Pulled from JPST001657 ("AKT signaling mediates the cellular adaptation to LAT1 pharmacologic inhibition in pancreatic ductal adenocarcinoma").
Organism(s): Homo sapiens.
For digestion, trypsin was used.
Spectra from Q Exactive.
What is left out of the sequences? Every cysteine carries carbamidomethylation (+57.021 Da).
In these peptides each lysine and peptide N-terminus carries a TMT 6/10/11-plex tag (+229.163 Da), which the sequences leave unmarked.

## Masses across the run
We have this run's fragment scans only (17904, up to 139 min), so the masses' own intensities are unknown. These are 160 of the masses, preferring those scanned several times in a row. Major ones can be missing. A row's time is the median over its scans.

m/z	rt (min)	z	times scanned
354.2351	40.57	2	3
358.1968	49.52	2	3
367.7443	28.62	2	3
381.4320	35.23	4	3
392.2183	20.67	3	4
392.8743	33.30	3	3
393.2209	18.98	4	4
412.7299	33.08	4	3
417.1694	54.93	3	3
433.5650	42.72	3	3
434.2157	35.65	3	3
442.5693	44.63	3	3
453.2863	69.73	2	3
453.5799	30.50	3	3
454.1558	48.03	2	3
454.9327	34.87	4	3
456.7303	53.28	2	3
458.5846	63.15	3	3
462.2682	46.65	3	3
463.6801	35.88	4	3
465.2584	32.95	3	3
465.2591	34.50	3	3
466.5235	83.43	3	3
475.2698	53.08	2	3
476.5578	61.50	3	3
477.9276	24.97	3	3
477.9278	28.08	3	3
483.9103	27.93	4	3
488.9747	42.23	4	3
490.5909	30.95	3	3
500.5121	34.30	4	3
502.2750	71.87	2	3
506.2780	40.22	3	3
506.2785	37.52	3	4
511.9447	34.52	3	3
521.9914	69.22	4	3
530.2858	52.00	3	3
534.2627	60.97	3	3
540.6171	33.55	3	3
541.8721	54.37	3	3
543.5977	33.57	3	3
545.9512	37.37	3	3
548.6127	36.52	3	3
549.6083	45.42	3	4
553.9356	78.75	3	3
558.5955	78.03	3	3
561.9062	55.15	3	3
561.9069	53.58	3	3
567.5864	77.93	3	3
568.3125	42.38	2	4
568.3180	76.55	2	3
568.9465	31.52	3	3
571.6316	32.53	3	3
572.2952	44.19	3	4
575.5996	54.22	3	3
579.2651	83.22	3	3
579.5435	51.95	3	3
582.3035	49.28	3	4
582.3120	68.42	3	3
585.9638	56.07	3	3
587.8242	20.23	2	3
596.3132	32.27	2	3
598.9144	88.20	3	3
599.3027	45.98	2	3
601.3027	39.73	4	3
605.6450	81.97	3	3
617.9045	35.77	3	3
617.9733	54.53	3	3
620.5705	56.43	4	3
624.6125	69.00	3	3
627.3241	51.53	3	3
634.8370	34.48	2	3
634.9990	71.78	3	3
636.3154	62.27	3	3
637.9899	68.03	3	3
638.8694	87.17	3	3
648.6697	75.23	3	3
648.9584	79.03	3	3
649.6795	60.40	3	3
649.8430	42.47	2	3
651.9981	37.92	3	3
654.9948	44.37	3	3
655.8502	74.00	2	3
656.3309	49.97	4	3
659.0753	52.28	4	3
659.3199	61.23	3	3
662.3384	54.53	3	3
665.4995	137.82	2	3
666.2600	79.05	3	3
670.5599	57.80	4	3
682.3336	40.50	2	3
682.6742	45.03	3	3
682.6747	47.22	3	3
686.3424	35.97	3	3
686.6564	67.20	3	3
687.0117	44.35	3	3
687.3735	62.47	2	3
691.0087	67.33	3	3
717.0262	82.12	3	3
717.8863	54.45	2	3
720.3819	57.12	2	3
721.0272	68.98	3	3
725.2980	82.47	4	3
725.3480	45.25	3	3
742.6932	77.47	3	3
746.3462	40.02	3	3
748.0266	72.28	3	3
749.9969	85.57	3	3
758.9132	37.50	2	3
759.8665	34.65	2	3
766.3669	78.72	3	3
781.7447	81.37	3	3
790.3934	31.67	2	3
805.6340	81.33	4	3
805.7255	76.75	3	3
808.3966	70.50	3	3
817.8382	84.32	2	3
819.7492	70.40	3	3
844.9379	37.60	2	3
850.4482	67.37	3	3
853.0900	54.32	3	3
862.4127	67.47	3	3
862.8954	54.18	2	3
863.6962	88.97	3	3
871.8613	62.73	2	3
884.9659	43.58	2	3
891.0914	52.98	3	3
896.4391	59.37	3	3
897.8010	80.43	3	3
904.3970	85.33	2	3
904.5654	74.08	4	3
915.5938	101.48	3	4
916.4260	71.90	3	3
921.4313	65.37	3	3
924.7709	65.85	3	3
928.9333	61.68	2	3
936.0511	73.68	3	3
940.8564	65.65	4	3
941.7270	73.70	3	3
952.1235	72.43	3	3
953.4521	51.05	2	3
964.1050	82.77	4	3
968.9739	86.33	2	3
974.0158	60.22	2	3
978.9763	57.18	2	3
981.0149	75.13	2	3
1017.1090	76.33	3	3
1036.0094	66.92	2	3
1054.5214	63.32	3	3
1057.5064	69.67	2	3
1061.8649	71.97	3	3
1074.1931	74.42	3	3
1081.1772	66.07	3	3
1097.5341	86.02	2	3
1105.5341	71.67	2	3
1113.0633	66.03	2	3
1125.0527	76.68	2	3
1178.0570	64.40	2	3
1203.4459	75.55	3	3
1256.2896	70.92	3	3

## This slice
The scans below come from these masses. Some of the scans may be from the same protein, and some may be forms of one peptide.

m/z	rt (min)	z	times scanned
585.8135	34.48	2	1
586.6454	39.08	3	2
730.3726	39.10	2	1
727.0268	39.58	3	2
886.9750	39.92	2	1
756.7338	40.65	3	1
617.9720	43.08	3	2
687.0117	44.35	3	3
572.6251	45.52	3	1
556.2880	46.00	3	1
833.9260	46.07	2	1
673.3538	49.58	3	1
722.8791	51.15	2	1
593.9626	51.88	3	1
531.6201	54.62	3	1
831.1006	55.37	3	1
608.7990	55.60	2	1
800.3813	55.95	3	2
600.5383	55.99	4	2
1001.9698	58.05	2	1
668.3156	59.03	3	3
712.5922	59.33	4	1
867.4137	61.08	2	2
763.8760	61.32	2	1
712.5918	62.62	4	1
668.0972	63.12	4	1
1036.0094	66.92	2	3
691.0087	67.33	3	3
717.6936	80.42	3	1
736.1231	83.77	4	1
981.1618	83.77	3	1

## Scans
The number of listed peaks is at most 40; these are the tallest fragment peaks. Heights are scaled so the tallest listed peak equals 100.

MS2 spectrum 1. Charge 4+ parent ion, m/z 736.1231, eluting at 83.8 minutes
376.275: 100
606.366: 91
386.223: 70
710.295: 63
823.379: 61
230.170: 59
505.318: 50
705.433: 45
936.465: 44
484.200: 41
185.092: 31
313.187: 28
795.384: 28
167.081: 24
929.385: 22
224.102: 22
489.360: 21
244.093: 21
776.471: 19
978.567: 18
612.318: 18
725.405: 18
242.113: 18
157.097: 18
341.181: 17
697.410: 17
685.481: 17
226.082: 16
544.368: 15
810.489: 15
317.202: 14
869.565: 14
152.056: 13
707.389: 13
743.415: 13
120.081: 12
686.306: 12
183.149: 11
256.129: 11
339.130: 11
Top hit: SS(+79.97)PELLPSGVTDENEVTTAVTEK (near certain, 98%)
From: Epidermal growth factor receptor substrate 15 (EPS15, P42566)
Identified fragments:
376.275	y1
505.318	y2
606.366	y3
705.433	y4
776.471	y5
978.567	y7
317.202	b1
484.200	b2
710.295	b4
823.379	b5
936.465	b6
386.223	b2-H3PO4
612.318	b4-H3PO4
725.405	b5-H3PO4
795.384	a5
157.097	internal GV
167.081	internal PS-H2O
185.092	internal PS
224.102	internal PSG-H2O
226.082	internal EN-H2O
242.113	internal PSG
244.093	internal EN
341.181	internal PSGV
230.170	whole tag

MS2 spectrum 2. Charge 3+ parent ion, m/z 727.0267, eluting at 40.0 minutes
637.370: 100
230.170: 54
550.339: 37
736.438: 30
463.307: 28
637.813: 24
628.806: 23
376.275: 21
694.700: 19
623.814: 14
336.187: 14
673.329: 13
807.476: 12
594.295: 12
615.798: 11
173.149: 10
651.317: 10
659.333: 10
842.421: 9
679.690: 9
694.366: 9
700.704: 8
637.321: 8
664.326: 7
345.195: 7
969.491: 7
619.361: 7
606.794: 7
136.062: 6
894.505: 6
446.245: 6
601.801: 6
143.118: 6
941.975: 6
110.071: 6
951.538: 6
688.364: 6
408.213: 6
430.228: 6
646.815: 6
Top hit: T(+79.97)SRDTSPSSGSAVSSSK (toss-up, 40%); TSRDTS(+79.97)PSSGSAVSSSK (long shot, 30%); TS(+79.97)RDTSPSSGSAVSSSK (long shot, 20%)
Localization is not certain.
From: Periphilin-1 (PPHLN1, Q8NEY8)
Identified fragments for the first candidate:
376.275	y1
463.307	y2
550.339	y3
637.370	y4
736.438	y5
807.476	y6
894.505	y7
619.361	y4-H2O
336.187	b4-H3PO4^2
430.228	b6-H3PO4^2
594.295	b10-H3PO4^2
637.813	b11-H3PO4^2
673.329	b12-H3PO4^2
694.366	precursor-H3PO4^3
230.170	whole tag
694.700	precursor-H3PO4^3+i

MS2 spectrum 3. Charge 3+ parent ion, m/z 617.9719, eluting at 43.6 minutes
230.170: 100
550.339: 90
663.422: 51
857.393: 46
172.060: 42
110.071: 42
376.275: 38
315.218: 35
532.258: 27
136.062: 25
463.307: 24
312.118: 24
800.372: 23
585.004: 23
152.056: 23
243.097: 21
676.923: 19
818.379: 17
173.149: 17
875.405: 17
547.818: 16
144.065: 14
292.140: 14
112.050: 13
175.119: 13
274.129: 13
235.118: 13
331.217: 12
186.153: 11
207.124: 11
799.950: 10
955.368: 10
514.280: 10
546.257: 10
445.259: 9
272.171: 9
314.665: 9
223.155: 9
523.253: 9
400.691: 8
Top hit: TNS(+79.97)GGGDGPHISSK (near certain, 99%)
From: RNA-binding protein 33 (RBM33, Q96EV2)
Identified fragments:
376.275	y1
463.307	y2
550.339	y3
663.422	y4
331.217	b1
445.259	b2
955.368	b8
223.155	y2-H2O^2
514.280	b3-H3PO4
800.372	b7-H3PO4
857.393	b8-H3PO4
546.257	b10-H3PO4^2
207.124	internal PH-CO
235.118	internal PH
292.140	internal GPH
110.071	imm. H
230.170	whole tag

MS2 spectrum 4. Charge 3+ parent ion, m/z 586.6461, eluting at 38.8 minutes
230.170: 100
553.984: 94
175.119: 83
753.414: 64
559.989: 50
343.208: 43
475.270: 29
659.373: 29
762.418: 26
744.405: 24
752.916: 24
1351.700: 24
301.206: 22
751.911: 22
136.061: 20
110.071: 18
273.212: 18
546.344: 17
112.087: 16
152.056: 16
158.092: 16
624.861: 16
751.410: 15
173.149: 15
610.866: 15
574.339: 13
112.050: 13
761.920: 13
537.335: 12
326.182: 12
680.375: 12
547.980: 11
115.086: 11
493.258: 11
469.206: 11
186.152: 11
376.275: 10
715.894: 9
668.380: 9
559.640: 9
Top hit: ASSVSTKES(+79.97)PAR (near certain, 98%)
From: Treacle protein (TCOF1, Q13428)
Identified fragments:
175.119	y1
343.208	y3
301.206	b1
475.270	b3
574.339	b4
762.418	b6
624.861	b8^2
158.092	y1-NH3
326.182	y3-NH3
680.375	y11-H3PO4^2
744.405	b6-H2O
659.373	b9-H3PO4^2
273.212	a1
546.344	a4
553.984	precursor-H3PO4^3
112.087	imm. R-NH3
230.170	whole tag

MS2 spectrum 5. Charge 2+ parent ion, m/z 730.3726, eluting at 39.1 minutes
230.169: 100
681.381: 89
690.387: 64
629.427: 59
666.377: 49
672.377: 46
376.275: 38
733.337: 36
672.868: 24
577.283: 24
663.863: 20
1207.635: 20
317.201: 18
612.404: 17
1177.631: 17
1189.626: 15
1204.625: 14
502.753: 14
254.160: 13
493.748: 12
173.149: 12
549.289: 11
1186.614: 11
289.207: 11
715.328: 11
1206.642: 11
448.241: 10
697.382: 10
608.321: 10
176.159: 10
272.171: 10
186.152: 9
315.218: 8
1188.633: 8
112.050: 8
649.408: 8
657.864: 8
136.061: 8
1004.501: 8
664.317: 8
Top hit: SMESS(+79.97)PRK (near certain, 99%)
From: Lysine-rich nucleolar protein 1 (KNOP1, Q1ED39)
Identified fragments:
376.275	y1
629.427	y3
317.201	b1
448.241	b2
577.283	b3
664.317	b4
612.404	y3-NH3
733.337	b5-H3PO4
493.748	b7-H3PO4^2
289.207	a1
549.289	a3
681.381	precursor-H3PO4^2
230.169	whole tag

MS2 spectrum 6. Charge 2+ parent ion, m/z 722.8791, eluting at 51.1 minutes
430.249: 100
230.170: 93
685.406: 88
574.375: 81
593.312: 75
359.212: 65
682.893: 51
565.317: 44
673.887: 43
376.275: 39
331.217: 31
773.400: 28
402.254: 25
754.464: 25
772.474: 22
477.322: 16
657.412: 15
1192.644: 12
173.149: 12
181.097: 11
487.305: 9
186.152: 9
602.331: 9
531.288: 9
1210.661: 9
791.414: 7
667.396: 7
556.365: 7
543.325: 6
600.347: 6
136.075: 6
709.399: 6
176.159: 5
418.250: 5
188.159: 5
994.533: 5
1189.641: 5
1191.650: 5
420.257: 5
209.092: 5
Top hit: EAYPT(+79.97)PTK (near certain, 99%)
From: Oxysterol-binding protein-related protein 8 (OSBPL8, Q9BZF1)
Identified fragments:
376.275	y1
477.322	y2
574.375	y3
359.212	b1
430.249	b2
593.312	b3
556.365	y3-H2O
657.412	y4-H3PO4
754.464	y5-H3PO4
773.400	b5-H3PO4
331.217	a1
402.254	a2
565.317	a3
673.887	precursor-H3PO4^2
136.075	imm. Y
230.170	whole tag

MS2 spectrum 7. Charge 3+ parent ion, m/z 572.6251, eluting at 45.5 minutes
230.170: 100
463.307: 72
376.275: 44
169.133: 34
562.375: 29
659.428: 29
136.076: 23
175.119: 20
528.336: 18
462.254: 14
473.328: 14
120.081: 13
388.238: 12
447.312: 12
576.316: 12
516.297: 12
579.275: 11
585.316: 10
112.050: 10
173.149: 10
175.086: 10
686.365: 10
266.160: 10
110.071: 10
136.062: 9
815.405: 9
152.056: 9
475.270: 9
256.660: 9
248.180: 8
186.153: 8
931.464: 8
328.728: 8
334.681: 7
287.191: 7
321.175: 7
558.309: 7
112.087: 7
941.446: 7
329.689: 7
Top hit: GTQSTEGS(+79.97)PVSK (toss-up, 40%); GTQS(+79.97)TEGSPVSK (toss-up, 40%); GTQST(+79.97)EGSPVSK (long shot, 15%)
Localization is not certain.
From: Protein FAM83D (FAM83D, Q9H4H8)
Identified fragments for the first candidate:
376.275	y1
463.307	y2
562.375	y3
659.428	y4
287.191	b1
388.238	b2
516.297	b3
585.316	b4-H2O
686.365	b5-H2O
815.405	b6-H2O
230.170	whole tag

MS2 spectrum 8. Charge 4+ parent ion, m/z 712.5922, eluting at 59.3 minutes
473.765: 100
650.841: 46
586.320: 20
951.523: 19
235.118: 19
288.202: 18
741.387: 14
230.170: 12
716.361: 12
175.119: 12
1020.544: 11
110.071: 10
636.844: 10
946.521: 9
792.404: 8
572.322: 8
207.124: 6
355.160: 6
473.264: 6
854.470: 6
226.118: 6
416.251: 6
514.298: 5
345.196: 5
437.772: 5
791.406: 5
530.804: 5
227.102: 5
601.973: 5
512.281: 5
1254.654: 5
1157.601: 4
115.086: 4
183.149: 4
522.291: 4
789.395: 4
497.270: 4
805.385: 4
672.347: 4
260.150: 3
Top hit: DKEDPQEMPHS(+79.97)PLGSM(+15.99)PEIR (very likely, 95%)
From: Sp110 nuclear body protein (SP110, Q9HB58)
Identified fragments:
175.119	y1
288.202	y2
514.298	y4
805.385	y7
345.196	b1
416.251	b3^2
946.521	b4
473.765	b4^2
522.291	b5^2
586.320	b6^2
650.841	b7^2
716.361	b8^2
497.270	y4-NH3
741.387	y7-CH4SO
854.470	y8-CH4SO
951.523	y9-CH4SO
207.124	internal PH-CO
226.118	internal PQ
227.102	internal PE
235.118	internal PH
355.160	internal PQE
110.071	imm. H
230.170	whole tag

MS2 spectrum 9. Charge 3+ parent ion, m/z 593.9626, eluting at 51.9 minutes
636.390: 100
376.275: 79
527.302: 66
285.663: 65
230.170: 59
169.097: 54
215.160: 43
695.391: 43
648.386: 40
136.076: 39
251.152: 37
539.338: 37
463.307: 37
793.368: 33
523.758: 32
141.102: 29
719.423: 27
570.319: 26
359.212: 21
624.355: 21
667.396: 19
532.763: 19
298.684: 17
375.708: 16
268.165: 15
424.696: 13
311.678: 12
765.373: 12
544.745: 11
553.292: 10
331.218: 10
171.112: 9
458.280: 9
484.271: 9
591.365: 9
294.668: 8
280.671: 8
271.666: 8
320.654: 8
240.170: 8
Top hit: RDS(+79.97)PTYDPYK (very likely, 95%)
From: CLK4-associating serine/arginine rich protein (CLASRP, Q8N2M8)
Identified fragments:
376.275	y1
539.338	y2
636.390	y3
251.152	b2^2
484.271	b2-NH3
570.319	b3-H3PO4
285.663	b3-H3PO4^2
424.696	b5-H2O^2
523.758	b7-H3PO4^2
136.076	imm. Y
230.170	whole tag

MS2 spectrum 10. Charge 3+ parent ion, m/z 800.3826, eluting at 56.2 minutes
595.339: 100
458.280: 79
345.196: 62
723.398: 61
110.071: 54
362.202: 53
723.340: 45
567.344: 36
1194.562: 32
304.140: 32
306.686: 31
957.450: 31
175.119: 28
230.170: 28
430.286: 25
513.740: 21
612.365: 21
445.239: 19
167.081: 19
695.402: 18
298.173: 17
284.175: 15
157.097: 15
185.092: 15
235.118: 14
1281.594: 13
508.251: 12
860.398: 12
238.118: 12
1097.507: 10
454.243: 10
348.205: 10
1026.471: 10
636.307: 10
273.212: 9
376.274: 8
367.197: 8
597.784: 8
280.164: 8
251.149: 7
Top hit: DLHQPSLSPAS(+79.97)PHSQGFER (near certain, 99%)
From: Oxysterol-binding protein-related protein 8 (OSBPL8, Q9BZF1)
Identified fragments:
175.119	y1
508.251	y4
636.307	y5
723.340	y6
860.398	y7
957.450	y8
345.196	b1
458.280	b2
595.339	b3
298.173	b3^2
723.398	b4
362.202	b4^2
454.243	b6^2
1026.471	y9-H3PO4
513.740	y9-H3PO4^2
1097.507	y10-H3PO4
1194.562	y11-H3PO4
597.784	y11-H3PO4^2
1281.594	y12-H3PO4
445.239	b6-H2O^2
430.286	a2
567.344	a3
695.402	a4
157.097	internal PS-CO
167.081	internal PS-H2O
185.092	internal PS
235.118	internal PH
251.149	internal LH
110.071	imm. H
230.170	whole tag

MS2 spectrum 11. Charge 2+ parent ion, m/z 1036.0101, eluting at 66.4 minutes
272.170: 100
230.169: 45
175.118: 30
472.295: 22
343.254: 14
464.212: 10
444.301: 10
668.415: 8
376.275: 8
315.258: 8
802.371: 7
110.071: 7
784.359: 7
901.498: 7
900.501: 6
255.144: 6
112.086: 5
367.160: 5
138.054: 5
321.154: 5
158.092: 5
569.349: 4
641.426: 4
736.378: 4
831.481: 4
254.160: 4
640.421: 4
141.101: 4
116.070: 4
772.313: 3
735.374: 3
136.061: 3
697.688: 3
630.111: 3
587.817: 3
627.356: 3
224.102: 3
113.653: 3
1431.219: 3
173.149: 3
Top hit: LEPVYS(+79.97)PPGSPPPGDPR (likely, 75%); LEPVYSPPGS(+79.97)PPPGDPR (long shot, 20%)
Localization is not certain.
From: Ribosomal protein S6 kinase alpha-4 (RPS6KA4, O75676)
Identified fragments for the first candidate:
175.118	y1
272.170	y2
735.374	y7
343.254	b1
472.295	b2
569.349	b3
668.415	b4
831.481	b5
158.092	y1-NH3
254.160	y2-H2O
255.144	y2-NH3
900.501	b6-H3PO4
315.258	a1
444.301	a2
640.421	a4
367.160	internal PPGD
464.212	internal PPPGD
112.086	imm. R-NH3
230.169	whole tag
901.498	b6-H3PO4+i

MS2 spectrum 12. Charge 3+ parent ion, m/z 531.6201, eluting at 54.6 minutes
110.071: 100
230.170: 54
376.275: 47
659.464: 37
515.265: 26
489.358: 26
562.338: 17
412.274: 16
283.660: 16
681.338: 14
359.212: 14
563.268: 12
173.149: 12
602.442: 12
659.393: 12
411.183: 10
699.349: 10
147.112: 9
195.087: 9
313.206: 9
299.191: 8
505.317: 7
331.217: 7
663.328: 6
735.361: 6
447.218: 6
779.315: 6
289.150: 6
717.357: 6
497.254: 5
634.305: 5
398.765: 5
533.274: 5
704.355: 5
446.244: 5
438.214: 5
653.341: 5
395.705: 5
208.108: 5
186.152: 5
Top hit: ESS(+79.97)PSHGLLK (toss-up, 60%); ESSPS(+79.97)HGLLK (long shot, 35%)
Localization is not certain.
From: Deubiquitinating protein VCPIP1 (VCPIP1, Q96JH7)
Identified fragments for the first candidate:
376.275	y1
489.358	y2
602.442	y3
659.464	y4
398.765	y5^2
359.212	b1
446.244	b2
515.265	b3-H3PO4
699.349	b5-H3PO4
779.315	b5-H2O
447.218	b7-H3PO4^2
331.217	a1
195.087	internal HG
110.071	imm. H
230.170	whole tag

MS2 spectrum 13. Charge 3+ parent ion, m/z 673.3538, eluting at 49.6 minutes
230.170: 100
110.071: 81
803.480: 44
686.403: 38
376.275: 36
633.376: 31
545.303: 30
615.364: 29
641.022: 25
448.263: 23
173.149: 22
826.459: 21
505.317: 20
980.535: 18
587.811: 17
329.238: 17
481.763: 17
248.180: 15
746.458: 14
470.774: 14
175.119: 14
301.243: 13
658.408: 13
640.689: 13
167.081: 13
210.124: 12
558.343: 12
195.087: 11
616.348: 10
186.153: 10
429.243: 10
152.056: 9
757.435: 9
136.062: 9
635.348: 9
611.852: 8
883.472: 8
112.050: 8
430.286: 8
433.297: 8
Top hit: VTQGAAS(+79.97)PGHGIQEK (near certain, 99%)
From: Sp110 nuclear body protein (SP110, Q9HB58)
Identified fragments:
376.275	y1
505.317	y2
633.376	y3
746.458	y4
803.480	y5
470.774	y6^2
329.238	b1
430.286	b2
558.343	b3
615.364	b4
686.403	b5
757.435	b6
616.348	y3-NH3
826.459	b7-H3PO4
980.535	b9-H3PO4
587.811	b11-H3PO4^2
301.243	a1
658.408	a5
640.689	precursor-H3PO4^3
195.087	internal GH
110.071	imm. H
230.170	whole tag
641.022	precursor-H3PO4^3+i

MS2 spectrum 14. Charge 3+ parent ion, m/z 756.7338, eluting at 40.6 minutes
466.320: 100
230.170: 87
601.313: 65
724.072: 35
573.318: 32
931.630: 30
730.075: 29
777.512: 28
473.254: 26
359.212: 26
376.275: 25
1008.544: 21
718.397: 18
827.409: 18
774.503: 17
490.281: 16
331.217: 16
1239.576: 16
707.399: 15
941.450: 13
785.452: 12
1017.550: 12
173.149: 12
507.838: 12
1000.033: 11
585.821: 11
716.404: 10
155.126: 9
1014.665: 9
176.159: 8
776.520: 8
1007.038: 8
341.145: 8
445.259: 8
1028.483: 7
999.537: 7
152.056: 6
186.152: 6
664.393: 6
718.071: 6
Top hit: ENQPENSQT(+79.97)PTKK (near certain, 99%)
From: Cell division cycle protein 20 homolog (CDC20, Q12834)
Identified fragments:
376.275	y1
931.630	y4
466.320	y4^2
359.212	b1
473.254	b2
601.313	b3
827.409	b5
941.450	b6
1028.483	b7
1014.665	y5-H3PO4
507.838	y5-H3PO4^2
785.452	y10-H3PO4^2
1239.576	b9-H3PO4
331.217	a1
445.259	a2
573.318	a3
724.072	precursor-H3PO4^3
341.145	internal PEN
230.170	whole tag

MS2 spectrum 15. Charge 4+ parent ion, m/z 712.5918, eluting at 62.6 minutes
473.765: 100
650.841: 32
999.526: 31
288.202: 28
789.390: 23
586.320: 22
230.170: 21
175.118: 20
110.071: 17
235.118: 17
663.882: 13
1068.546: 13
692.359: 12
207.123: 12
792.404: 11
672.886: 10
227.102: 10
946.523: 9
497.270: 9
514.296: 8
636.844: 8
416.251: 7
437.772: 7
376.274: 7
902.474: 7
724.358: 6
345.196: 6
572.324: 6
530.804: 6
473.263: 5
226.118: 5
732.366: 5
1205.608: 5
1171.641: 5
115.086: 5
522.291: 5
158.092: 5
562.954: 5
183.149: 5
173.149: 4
The same precursor as scan 8, but 3 min later. A modification may sit on another residue here, which would move the fragments between the two sites. The peaks in common include scan 8's b4, b4^2, b5^2, b6^2, b7^2, y1, y2 and y4.
Top hit: DKEDPQEM(+15.99)PHS(+79.97)PLGSMPEIR (near certain, 99%)
From: Sp110 nuclear body protein (SP110, Q9HB58)
Identified fragments:
175.118	y1
288.202	y2
514.296	y4
732.366	y6
789.390	y7
902.474	y8
999.526	y9
345.196	b1
416.251	b3^2
946.523	b4
473.765	b4^2
522.291	b5^2
1171.641	b6
586.320	b6^2
650.841	b7^2
724.358	b8^2
158.092	y1-NH3
497.270	y4-NH3
1068.546	y10-H3PO4
1205.608	y11-H3PO4
207.123	internal PH-CO
226.118	internal PQ
227.102	internal PE
235.118	internal PH
110.071	imm. H
230.170	whole tag

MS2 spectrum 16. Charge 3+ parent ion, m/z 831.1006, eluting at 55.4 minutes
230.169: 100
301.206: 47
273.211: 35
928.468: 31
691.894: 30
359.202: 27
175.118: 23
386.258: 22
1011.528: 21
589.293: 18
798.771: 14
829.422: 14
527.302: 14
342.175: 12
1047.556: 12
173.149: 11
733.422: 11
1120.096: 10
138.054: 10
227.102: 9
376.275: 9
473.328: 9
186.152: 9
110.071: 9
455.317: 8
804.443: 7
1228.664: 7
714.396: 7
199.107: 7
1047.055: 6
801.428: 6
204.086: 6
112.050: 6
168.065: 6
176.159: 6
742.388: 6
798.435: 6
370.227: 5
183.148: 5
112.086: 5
Top hit: APESQSVT(+79.97)PKPLETEPSR (very likely, 95%)
From: Solute carrier family 41 member 3 (SLC41A3, Q96GZ6)
Identified fragments:
175.118	y1
359.202	y3
589.293	y5
928.468	y8
691.894	y10^2
301.206	b1
527.302	b3
742.388	b5
829.422	b6
342.175	y3-NH3
1047.055	y17-H3PO4^2
1011.528	b8-H3PO4
733.422	b10-H3PO4^2
273.211	a1
714.396	a5
801.428	a6
798.435	precursor-H3PO4^3
199.107	internal PE-CO
227.102	internal PE
455.317	internal PK
112.086	imm. R-NH3
230.169	whole tag
798.771	precursor-H3PO4^3+i
1047.556	y17-H3PO4^2+i

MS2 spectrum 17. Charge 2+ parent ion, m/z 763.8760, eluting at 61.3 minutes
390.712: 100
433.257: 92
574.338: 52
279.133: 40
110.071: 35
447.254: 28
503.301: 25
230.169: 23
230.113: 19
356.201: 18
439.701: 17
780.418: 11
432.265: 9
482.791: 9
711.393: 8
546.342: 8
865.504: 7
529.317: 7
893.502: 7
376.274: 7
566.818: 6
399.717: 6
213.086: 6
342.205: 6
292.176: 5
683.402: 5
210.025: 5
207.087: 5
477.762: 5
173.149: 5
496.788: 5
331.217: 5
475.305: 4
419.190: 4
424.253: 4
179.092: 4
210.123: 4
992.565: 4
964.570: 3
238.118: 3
Top hit: TTAAHS(+79.97)LVGTPY (near certain, 99%)
From: Serine/threonine-protein kinase Nek6 (NEK6, Q9HC98) (or a close relative)
Identified fragments:
279.133	y2
331.217	b1
432.265	b2
503.301	b3
574.338	b4
711.393	b5
439.701	b6^2
419.190	y4-H2O
780.418	b6-H3PO4
390.712	b6-H3PO4^2
893.502	b7-H3PO4
447.254	b7-H3PO4^2
992.565	b8-H3PO4
496.788	b8-H3PO4^2
475.305	a3
546.342	a4
683.402	a5
110.071	imm. H
230.169	whole tag

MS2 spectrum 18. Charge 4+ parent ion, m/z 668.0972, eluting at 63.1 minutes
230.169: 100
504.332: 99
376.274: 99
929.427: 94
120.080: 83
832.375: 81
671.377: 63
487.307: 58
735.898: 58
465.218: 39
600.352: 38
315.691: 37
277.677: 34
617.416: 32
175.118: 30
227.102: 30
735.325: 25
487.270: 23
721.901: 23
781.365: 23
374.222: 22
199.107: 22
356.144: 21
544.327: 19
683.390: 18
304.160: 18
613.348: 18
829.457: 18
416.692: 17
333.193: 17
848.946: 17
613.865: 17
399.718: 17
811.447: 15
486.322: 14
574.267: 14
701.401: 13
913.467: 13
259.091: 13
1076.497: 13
Top hit: GSLGS(+79.97)QGAKDEPEEELQK (near certain, 99%)
From: Treacle protein (TCOF1, Q13428)
Identified fragments:
376.274	y1
504.332	y2
617.416	y3
374.222	b2
487.307	b3
544.327	b4
486.322	y2-H2O
613.348	b5-H3PO4
613.865	b9-H3PO4^2
671.377	b10-H3PO4^2
735.898	b11-H3PO4^2
848.946	b13-H3PO4^2
913.467	b14-H3PO4^2
356.144	internal EPE
230.169	whole tag

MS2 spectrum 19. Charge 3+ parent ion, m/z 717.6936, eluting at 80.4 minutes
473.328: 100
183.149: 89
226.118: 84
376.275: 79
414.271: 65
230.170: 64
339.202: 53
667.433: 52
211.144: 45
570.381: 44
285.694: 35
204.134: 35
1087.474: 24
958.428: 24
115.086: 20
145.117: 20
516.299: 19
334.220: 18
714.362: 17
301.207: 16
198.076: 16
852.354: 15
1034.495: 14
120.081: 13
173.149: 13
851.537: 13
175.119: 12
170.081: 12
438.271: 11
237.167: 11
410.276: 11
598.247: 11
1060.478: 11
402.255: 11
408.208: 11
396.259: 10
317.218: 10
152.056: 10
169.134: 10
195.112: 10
Top hit: no confident match

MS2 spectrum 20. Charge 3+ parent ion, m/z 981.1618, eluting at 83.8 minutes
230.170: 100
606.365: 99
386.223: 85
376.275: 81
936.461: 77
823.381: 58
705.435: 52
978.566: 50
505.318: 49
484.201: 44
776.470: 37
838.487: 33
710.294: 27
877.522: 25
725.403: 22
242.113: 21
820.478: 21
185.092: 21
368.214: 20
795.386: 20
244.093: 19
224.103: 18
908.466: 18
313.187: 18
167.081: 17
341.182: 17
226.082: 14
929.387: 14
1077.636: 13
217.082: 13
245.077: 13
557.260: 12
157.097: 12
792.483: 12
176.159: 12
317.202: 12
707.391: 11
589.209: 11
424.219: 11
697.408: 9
Same neutral mass as scan 1, at another charge and at about the same time. Recurring here: that scan's b5, b6, y1, y2, y3, y4, y5 and y7.
Top hit: SS(+79.97)PELLPSGVTDENEVTTAVTEK (near certain, 98%)
From: Epidermal growth factor receptor substrate 15 (EPS15, P42566)
Identified fragments:
376.275	y1
505.318	y2
606.365	y3
705.435	y4
776.470	y5
877.522	y6
978.566	y7
1077.636	y8
317.202	b1
484.201	b2
710.294	b4
823.381	b5
936.461	b6
386.223	b2-H3PO4
725.403	b5-H3PO4
838.487	b6-H3PO4
795.386	a5
908.466	a6
157.097	internal GV
167.081	internal PS-H2O
185.092	internal PS
217.082	internal TD
224.103	internal PSG-H2O
226.082	internal EN-H2O
242.113	internal PSG
244.093	internal EN
245.077	internal DE
341.182	internal PSGV
557.260	internal PSGVTD
230.170	whole tag

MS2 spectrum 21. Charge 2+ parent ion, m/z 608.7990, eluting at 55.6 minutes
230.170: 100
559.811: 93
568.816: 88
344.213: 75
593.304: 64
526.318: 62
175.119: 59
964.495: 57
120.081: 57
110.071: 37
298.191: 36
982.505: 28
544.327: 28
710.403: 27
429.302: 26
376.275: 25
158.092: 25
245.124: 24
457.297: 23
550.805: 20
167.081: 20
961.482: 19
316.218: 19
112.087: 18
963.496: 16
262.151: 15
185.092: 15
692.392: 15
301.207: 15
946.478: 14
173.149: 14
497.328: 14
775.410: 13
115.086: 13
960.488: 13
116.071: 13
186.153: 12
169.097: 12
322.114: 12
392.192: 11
Top hit: NLS(+79.97)PSFSR (very likely, 95%)
From: Lysine-rich nucleolar protein 1 (KNOP1, Q1ED39)
Identified fragments:
175.119	y1
262.151	y2
593.304	y5
344.213	b1
457.297	b2
158.092	y1-NH3
245.124	y2-NH3
392.192	y3-NH3
775.410	y7-H3PO4
526.318	b3-H3PO4
710.403	b5-H3PO4
316.218	a1
429.302	a2
559.811	precursor-H3PO4^2
167.081	internal PS-H2O
185.092	internal PS
112.087	imm. R-NH3
120.081	imm. F
230.170	whole tag

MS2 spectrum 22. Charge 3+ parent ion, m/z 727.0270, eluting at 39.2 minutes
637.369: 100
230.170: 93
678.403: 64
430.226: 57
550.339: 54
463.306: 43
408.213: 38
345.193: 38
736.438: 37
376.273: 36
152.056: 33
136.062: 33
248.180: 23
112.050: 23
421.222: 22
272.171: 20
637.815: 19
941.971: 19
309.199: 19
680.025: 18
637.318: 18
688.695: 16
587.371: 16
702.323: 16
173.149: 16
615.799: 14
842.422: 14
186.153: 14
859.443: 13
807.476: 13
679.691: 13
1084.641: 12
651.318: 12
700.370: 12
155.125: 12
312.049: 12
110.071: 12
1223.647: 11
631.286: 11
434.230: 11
Top hit: TSRDTS(+79.97)PSSGSAVSSSK (very likely, 90%); TSRDT(+79.97)SPSSGSAVSSSK (long shot, 10%)
Localization is not certain.
From: Periphilin-1 (PPHLN1, Q8NEY8)
Identified fragments for the first candidate:
376.273	y1
463.306	y2
550.339	y3
637.369	y4
736.438	y5
807.476	y6
345.193	b4^2
859.443	b6-H3PO4
430.226	b6-H3PO4^2
637.815	b11-H3PO4^2
230.170	whole tag

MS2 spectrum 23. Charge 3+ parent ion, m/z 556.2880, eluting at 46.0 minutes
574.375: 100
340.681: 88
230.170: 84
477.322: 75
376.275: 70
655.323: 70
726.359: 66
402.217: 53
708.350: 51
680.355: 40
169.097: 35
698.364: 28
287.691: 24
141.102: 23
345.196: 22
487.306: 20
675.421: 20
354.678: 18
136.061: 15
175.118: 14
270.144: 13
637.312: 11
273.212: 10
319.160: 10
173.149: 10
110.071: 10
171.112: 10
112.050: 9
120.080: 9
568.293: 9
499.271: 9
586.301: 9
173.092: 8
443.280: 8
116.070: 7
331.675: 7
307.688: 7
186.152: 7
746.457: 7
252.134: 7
Top hit: DGPSS(+79.97)APATPTK (very likely, 90%); DGPS(+79.97)SAPATPTK (long shot, 5%)
Localization is not certain.
From: Deubiquitinating protein VCPIP1 (VCPIP1, Q96JH7)
Identified fragments for the first candidate:
376.275	y1
477.322	y2
574.375	y3
287.691	y3^2
675.421	y4
746.457	y5
345.196	b1
402.217	b2
499.271	b3
586.301	b4
568.293	b4-H2O
655.323	b5-H3PO4
726.359	b6-H3PO4
141.102	internal AP-CO
169.097	internal AP
173.092	internal AT
252.134	internal PAT-H2O
270.144	internal PAT
230.170	whole tag

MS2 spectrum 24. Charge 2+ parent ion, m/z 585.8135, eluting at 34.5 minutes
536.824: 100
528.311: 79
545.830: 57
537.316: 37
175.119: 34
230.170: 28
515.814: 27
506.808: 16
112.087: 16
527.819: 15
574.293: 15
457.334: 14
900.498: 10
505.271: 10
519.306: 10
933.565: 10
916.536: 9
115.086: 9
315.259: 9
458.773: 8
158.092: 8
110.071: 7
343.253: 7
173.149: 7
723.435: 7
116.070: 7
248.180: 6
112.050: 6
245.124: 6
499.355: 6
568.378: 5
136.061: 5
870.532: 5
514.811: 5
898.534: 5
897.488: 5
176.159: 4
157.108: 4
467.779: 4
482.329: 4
Top hit: LRS(+79.97)ATASR (very likely, 95%); LRSAT(+79.97)ASR (long shot, 5%)
Localization is not certain.
From: Ribosomal protein S6 kinase alpha-4 (RPS6KA4, O75676)
Identified fragments for the first candidate:
175.119	y1
505.271	y5
343.253	b1
499.355	b2
157.108	y1-H2O
158.092	y1-NH3
245.124	y2-NH3
574.293	y6-H3PO4
482.329	b2-NH3
568.378	b3-H3PO4
898.534	b7-H3PO4
315.259	a1
536.824	precursor-H3PO4^2
112.087	imm. R-NH3
230.170	whole tag

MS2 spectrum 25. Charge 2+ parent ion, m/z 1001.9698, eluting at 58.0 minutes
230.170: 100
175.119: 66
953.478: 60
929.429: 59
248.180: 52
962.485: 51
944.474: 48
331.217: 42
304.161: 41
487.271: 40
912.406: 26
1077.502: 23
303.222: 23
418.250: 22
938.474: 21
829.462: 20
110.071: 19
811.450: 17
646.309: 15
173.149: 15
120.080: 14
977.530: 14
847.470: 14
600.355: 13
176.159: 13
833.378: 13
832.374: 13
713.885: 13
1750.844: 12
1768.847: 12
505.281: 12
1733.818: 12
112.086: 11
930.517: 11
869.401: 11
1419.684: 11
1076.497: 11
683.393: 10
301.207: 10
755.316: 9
Top hit: TSSLT(+79.97)QFPPSQSEER (very likely, 85%); TSS(+79.97)LTQFPPSQSEER (long shot, 10%)
Localization is not certain.
From: Ran-binding protein 3 (RANBP3, Q9H6Z4)
Identified fragments for the first candidate:
175.119	y1
304.161	y2
832.374	y7
929.429	y8
1076.497	y9
331.217	b1
418.250	b2
505.281	b3
912.406	y8-NH3
487.271	b3-H2O
600.355	b4-H2O
829.462	b6-H3PO4
303.222	a1
112.086	imm. R-NH3
120.080	imm. F
230.170	whole tag
833.378	y7+i

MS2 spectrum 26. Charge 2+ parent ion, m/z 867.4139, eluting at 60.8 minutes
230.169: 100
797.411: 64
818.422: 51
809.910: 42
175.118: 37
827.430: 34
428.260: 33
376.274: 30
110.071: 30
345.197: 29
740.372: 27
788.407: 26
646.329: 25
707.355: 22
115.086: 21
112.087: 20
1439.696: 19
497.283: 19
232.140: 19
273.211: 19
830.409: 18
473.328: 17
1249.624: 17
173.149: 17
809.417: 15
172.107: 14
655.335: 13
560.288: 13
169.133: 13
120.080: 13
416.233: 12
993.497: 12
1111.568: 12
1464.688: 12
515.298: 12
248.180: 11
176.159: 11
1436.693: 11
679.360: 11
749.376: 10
Top hit: DNTFFRES(+79.97)PVGR (near certain, 99%)
From: Periphilin-1 (PPHLN1, Q8NEY8)
Identified fragments:
175.118	y1
232.140	y2
428.260	y4
345.197	b1
560.288	b3
707.355	b4
497.283	y5-H3PO4
646.329	y11-H3PO4^2
993.497	b6-NH3
679.360	a4
818.422	precursor-H3PO4^2
112.087	imm. R-NH3
120.080	imm. F
230.169	whole tag

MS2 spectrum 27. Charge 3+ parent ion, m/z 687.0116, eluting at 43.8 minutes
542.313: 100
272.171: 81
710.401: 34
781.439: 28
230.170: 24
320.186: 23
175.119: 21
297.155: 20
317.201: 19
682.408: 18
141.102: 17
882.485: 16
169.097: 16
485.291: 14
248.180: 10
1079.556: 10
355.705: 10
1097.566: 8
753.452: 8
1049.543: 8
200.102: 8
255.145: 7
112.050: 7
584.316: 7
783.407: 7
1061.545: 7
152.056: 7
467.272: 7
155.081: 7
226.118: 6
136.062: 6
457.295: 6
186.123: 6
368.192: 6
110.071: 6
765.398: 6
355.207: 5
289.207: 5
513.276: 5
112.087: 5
Top hit: SPAGPAATPAQAQAAST(+79.97)PR (very likely, 95%)
From: Treacle protein (TCOF1, Q13428)
Identified fragments:
175.119	y1
272.171	y2
317.201	b1
485.291	b3
542.313	b4
710.401	b6
781.439	b7
882.485	b8
255.145	y2-NH3
355.207	y3-H3PO4
513.276	y5-H3PO4
584.316	y6-H3PO4
783.407	y8-H3PO4
1079.556	y11-H3PO4
289.207	a1
457.295	a3
682.408	a6
141.102	internal PA-CO
155.081	internal GP
169.097	internal PA
200.102	internal AQ
226.118	internal PAG
297.155	internal PAQ
368.192	internal PAQA
112.087	imm. R-NH3
230.170	whole tag

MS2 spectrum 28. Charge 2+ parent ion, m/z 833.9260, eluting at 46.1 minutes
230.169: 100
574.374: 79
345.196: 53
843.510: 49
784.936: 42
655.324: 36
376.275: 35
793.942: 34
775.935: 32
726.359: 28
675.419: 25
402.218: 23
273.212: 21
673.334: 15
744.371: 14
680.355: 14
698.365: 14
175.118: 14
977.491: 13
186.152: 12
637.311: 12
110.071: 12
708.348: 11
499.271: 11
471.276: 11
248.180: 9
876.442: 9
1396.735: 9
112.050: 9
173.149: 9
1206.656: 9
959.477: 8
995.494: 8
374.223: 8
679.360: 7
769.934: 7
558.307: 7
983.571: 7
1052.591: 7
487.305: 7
Top hit: DGPSS(+79.97)APATPTK (toss-up, 45%); DGPSSAPAT(+79.97)PTK (long shot, 35%); DGPS(+79.97)SAPATPTK (long shot, 20%)
Localization is not certain.
From: Deubiquitinating protein VCPIP1 (VCPIP1, Q96JH7)
Identified fragments for the first candidate:
376.275	y1
574.374	y3
675.419	y4
843.510	y6
345.196	b1
402.218	b2
499.271	b3
983.571	y8-H3PO4
655.324	b5-H3PO4
726.359	b6-H3PO4
995.494	b9-H3PO4
374.223	a2
471.276	a3
784.936	precursor-H3PO4^2
230.169	whole tag

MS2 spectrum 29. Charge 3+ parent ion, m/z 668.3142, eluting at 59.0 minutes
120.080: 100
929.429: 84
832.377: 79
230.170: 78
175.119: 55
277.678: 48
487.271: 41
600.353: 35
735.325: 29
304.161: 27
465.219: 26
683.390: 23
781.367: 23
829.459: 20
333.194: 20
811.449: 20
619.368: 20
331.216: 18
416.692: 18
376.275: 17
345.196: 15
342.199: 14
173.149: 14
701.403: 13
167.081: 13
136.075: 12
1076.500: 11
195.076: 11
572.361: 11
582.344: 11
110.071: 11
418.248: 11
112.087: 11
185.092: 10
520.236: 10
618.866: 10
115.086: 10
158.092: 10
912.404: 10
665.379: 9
The same neutral mass as scan 25, in a different charge state. A modification may sit on another residue here, which would move the fragments between the two sites. Recurring here: scan 25's b1, b2, y1, y2, y7, y8 and y9.
Top hit: TSS(+79.97)LTQFPPSQSEER (very likely, 95%)
From: Ran-binding protein 3 (RANBP3, Q9H6Z4)
Identified fragments:
175.119	y1
304.161	y2
520.236	y4
735.325	y6
832.377	y7
416.692	y7^2
929.429	y8
465.219	y8^2
1076.500	y9
331.216	b1
418.248	b2
158.092	y1-NH3
912.404	y8-NH3
487.271	b3-H3PO4
600.353	b4-H3PO4
701.403	b5-H3PO4
781.367	b5-H2O
829.459	b6-H3PO4
167.081	internal PS-H2O
185.092	internal PS
112.087	imm. R-NH3
120.080	imm. F
230.170	whole tag

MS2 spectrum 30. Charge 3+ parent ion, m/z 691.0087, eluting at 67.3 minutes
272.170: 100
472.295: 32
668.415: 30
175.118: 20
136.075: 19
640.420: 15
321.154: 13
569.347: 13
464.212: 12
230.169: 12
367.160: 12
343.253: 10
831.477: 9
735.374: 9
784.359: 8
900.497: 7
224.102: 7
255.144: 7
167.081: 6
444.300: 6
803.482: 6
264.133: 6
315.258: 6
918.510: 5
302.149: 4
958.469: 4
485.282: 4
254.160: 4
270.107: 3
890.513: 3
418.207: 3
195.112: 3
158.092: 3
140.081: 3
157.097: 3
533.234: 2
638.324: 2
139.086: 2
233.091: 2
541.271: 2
Top hit: LEPVYSPPGS(+79.97)PPPGDPR (near certain, 98%)
From: Ribosomal protein S6 kinase alpha-4 (RPS6KA4, O75676)
Identified fragments:
175.118	y1
272.170	y2
541.271	y5
638.324	y6
735.374	y7
343.253	b1
472.295	b2
569.347	b3
668.415	b4
831.477	b5
918.510	b6
158.092	y1-NH3
254.160	y2-H2O
255.144	y2-NH3
958.469	y10-H3PO4
900.497	b6-H2O
315.258	a1
444.300	a2
640.420	a4
803.482	a5
890.513	a6
195.112	internal PP
270.107	internal PGD
367.160	internal PPGD
464.212	internal PPPGD
136.075	imm. Y
230.169	whole tag

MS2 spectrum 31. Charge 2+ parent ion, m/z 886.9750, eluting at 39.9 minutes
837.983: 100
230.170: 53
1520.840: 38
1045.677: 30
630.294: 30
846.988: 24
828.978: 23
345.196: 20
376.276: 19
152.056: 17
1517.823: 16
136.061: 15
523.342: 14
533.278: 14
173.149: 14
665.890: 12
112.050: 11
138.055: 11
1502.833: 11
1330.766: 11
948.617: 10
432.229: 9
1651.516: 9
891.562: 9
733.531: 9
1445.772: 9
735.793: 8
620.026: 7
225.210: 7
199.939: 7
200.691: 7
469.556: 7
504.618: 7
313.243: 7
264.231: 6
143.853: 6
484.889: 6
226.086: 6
Top hit: DSES(+79.97)PSQKK (near certain, 99%)
From: Treacle protein (TCOF1, Q13428)
Identified fragments:
376.276	y1
733.531	y2
948.617	y4
1045.677	y5
523.342	y5^2
345.196	b1
432.229	b2
1330.766	y8-H3PO4
665.890	y8-H3PO4^2
630.294	b4-H3PO4
533.278	a3
837.983	precursor-H3PO4^2
230.170	whole tag

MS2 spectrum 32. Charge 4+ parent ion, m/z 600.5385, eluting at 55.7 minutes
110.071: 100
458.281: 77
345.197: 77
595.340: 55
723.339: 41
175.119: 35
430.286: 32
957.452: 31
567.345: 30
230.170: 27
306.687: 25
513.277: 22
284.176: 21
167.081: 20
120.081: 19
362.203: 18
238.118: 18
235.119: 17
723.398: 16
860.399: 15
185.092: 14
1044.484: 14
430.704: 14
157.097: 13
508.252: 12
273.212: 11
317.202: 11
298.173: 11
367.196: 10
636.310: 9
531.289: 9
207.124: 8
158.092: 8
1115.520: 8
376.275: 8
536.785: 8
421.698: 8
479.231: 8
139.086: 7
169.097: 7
Same neutral mass as scan 10, at another charge. A modification may sit on another residue here, which would move the fragments between the two sites. Recurring here: that scan's b4, b4^2, y1, y4, y5, y6, y7 and y8.
Top hit: DLHQPSLS(+79.97)PASPHSQGFER (likely, 80%); DLHQPS(+79.97)LSPASPHSQGFER (long shot, 20%)
Localization is not certain.
From: Oxysterol-binding protein-related protein 8 (OSBPL8, Q9BZF1)
Identified fragments for the first candidate:
175.119	y1
508.252	y4
636.310	y5
723.339	y6
860.399	y7
430.704	y7^2
957.452	y8
479.231	y8^2
1044.484	y9
1115.520	y10
345.197	b1
458.281	b2
595.340	b3
298.173	b3^2
723.398	b4
362.203	b4^2
158.092	y1-NH3
421.698	y7-H2O^2
317.202	a1
430.286	a2
567.345	a3
157.097	internal PS-CO
167.081	internal PS-H2O
169.097	internal PA
185.092	internal PS
207.124	internal PH-CO
235.119	internal PH
110.071	imm. H
120.081	imm. F
230.170	whole tag

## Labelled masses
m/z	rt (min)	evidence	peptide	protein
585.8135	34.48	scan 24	LRS(+79.97)ATASR (site uncertain)	RPS6KA4
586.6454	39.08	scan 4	ASSVSTKES(+79.97)PAR	TCOF1
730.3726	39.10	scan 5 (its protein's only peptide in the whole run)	SMESS(+79.97)PRK	KNOP1 (rests on one peptide)
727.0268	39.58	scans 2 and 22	TSRDTS(+79.97)PSSGSAVSSSK (site uncertain)	PPHLN1
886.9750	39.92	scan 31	DSES(+79.97)PSQKK	TCOF1
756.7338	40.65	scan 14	ENQPENSQT(+79.97)PTKK	CDC20
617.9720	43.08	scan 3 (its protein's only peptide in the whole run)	TNS(+79.97)GGGDGPHISSK	RBM33 (rests on one peptide)
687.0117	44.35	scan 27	SPAGPAATPAQAQAAST(+79.97)PR	TCOF1
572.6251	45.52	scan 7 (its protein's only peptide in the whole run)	GTQSTEGS(+79.97)PVSK (site uncertain)	FAM83D (rests on one peptide)
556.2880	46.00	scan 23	DGPSS(+79.97)APATPTK (site uncertain)	VCPIP1
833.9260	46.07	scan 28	DGPSS(+79.97)APATPTK (site uncertain)	VCPIP1
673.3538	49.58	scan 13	VTQGAAS(+79.97)PGHGIQEK	SP110
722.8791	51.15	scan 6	EAYPT(+79.97)PTK	OSBPL8
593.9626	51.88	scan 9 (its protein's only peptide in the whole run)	RDS(+79.97)PTYDPYK	CLASRP (rests on one peptide)
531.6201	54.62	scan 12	ESS(+79.97)PSHGLLK (site uncertain)	VCPIP1
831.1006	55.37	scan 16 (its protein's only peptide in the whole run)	APESQSVT(+79.97)PKPLETEPSR	SLC41A3 (rests on one peptide)
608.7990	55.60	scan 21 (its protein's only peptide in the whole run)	NLS(+79.97)PSFSR	KNOP1 (rests on one peptide)
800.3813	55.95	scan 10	DLHQPSLSPAS(+79.97)PHSQGFER	OSBPL8
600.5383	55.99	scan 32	DLHQPSLS(+79.97)PASPHSQGFER (site uncertain)	OSBPL8
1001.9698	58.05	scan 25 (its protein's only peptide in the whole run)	TSSLT(+79.97)QFPPSQSEER (site uncertain)	RANBP3 (rests on one peptide)
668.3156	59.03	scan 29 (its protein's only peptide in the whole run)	TSS(+79.97)LTQFPPSQSEER	RANBP3 (rests on one peptide)
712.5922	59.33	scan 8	DKEDPQEMPHS(+79.97)PLGSM(+15.99)PEIR	SP110
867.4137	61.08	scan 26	DNTFFRES(+79.97)PVGR	PPHLN1
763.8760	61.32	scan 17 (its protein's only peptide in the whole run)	TTAAHS(+79.97)LVGTPY	NEK6 (or a close relative) (rests on one peptide)
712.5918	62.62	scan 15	DKEDPQEM(+15.99)PHS(+79.97)PLGSMPEIR	SP110
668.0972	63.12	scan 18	GSLGS(+79.97)QGAKDEPEEELQK	TCOF1
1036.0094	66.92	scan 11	LEPVYS(+79.97)PPGSPPPGDPR (site uncertain)	RPS6KA4
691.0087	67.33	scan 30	LEPVYSPPGS(+79.97)PPPGDPR	RPS6KA4
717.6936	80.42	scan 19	not assigned	-
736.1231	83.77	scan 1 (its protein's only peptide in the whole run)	SS(+79.97)PELLPSGVTDENEVTTAVTEK	EPS15 (rests on one peptide)
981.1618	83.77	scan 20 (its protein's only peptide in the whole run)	SS(+79.97)PELLPSGVTDENEVTTAVTEK	EPS15 (rests on one peptide)

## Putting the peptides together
- Scans 2, 22 and 26: 2 peptides of Periphilin-1 (PPHLN1, Q8NEY8). These scans cover residues 126-137 and 200-216 of its 458 residues.
- Scans 4, 18, 27 and 31: 4 peptides of Treacle protein (TCOF1, Q13428). These scans cover residues 225-236, 967-985, 1406-1423 and 1468-1476 of its 1488 residues.
- Scans 5 and 21: 2 peptides of Lysine-rich nucleolar protein 1 (KNOP1, Q1ED39). These scans cover residues 234-241 and 385-392 of its 458 residues.
- Scans 6, 10 and 32: 2 peptides of Oxysterol-binding protein-related protein 8 (OSBPL8, Q9BZF1). These scans cover residues 50-76 of its 889 residues.
- Scans 8, 13 and 15: 2 peptides of Sp110 nuclear body protein (SP110, Q9HB58). These scans cover residues 234-253 and 374-388 of its 689 residues.
- Scans 11, 24 and 30: 2 peptides of Ribosomal protein S6 kinase alpha-4 (RPS6KA4, O75676). These scans cover residues 338-354 and 735-742 of its 772 residues.
- Scans 12, 23 and 28: 2 peptides of Deubiquitinating protein VCPIP1 (VCPIP1, Q96JH7). These scans cover residues 753-764 and 996-1005 of its 1222 residues.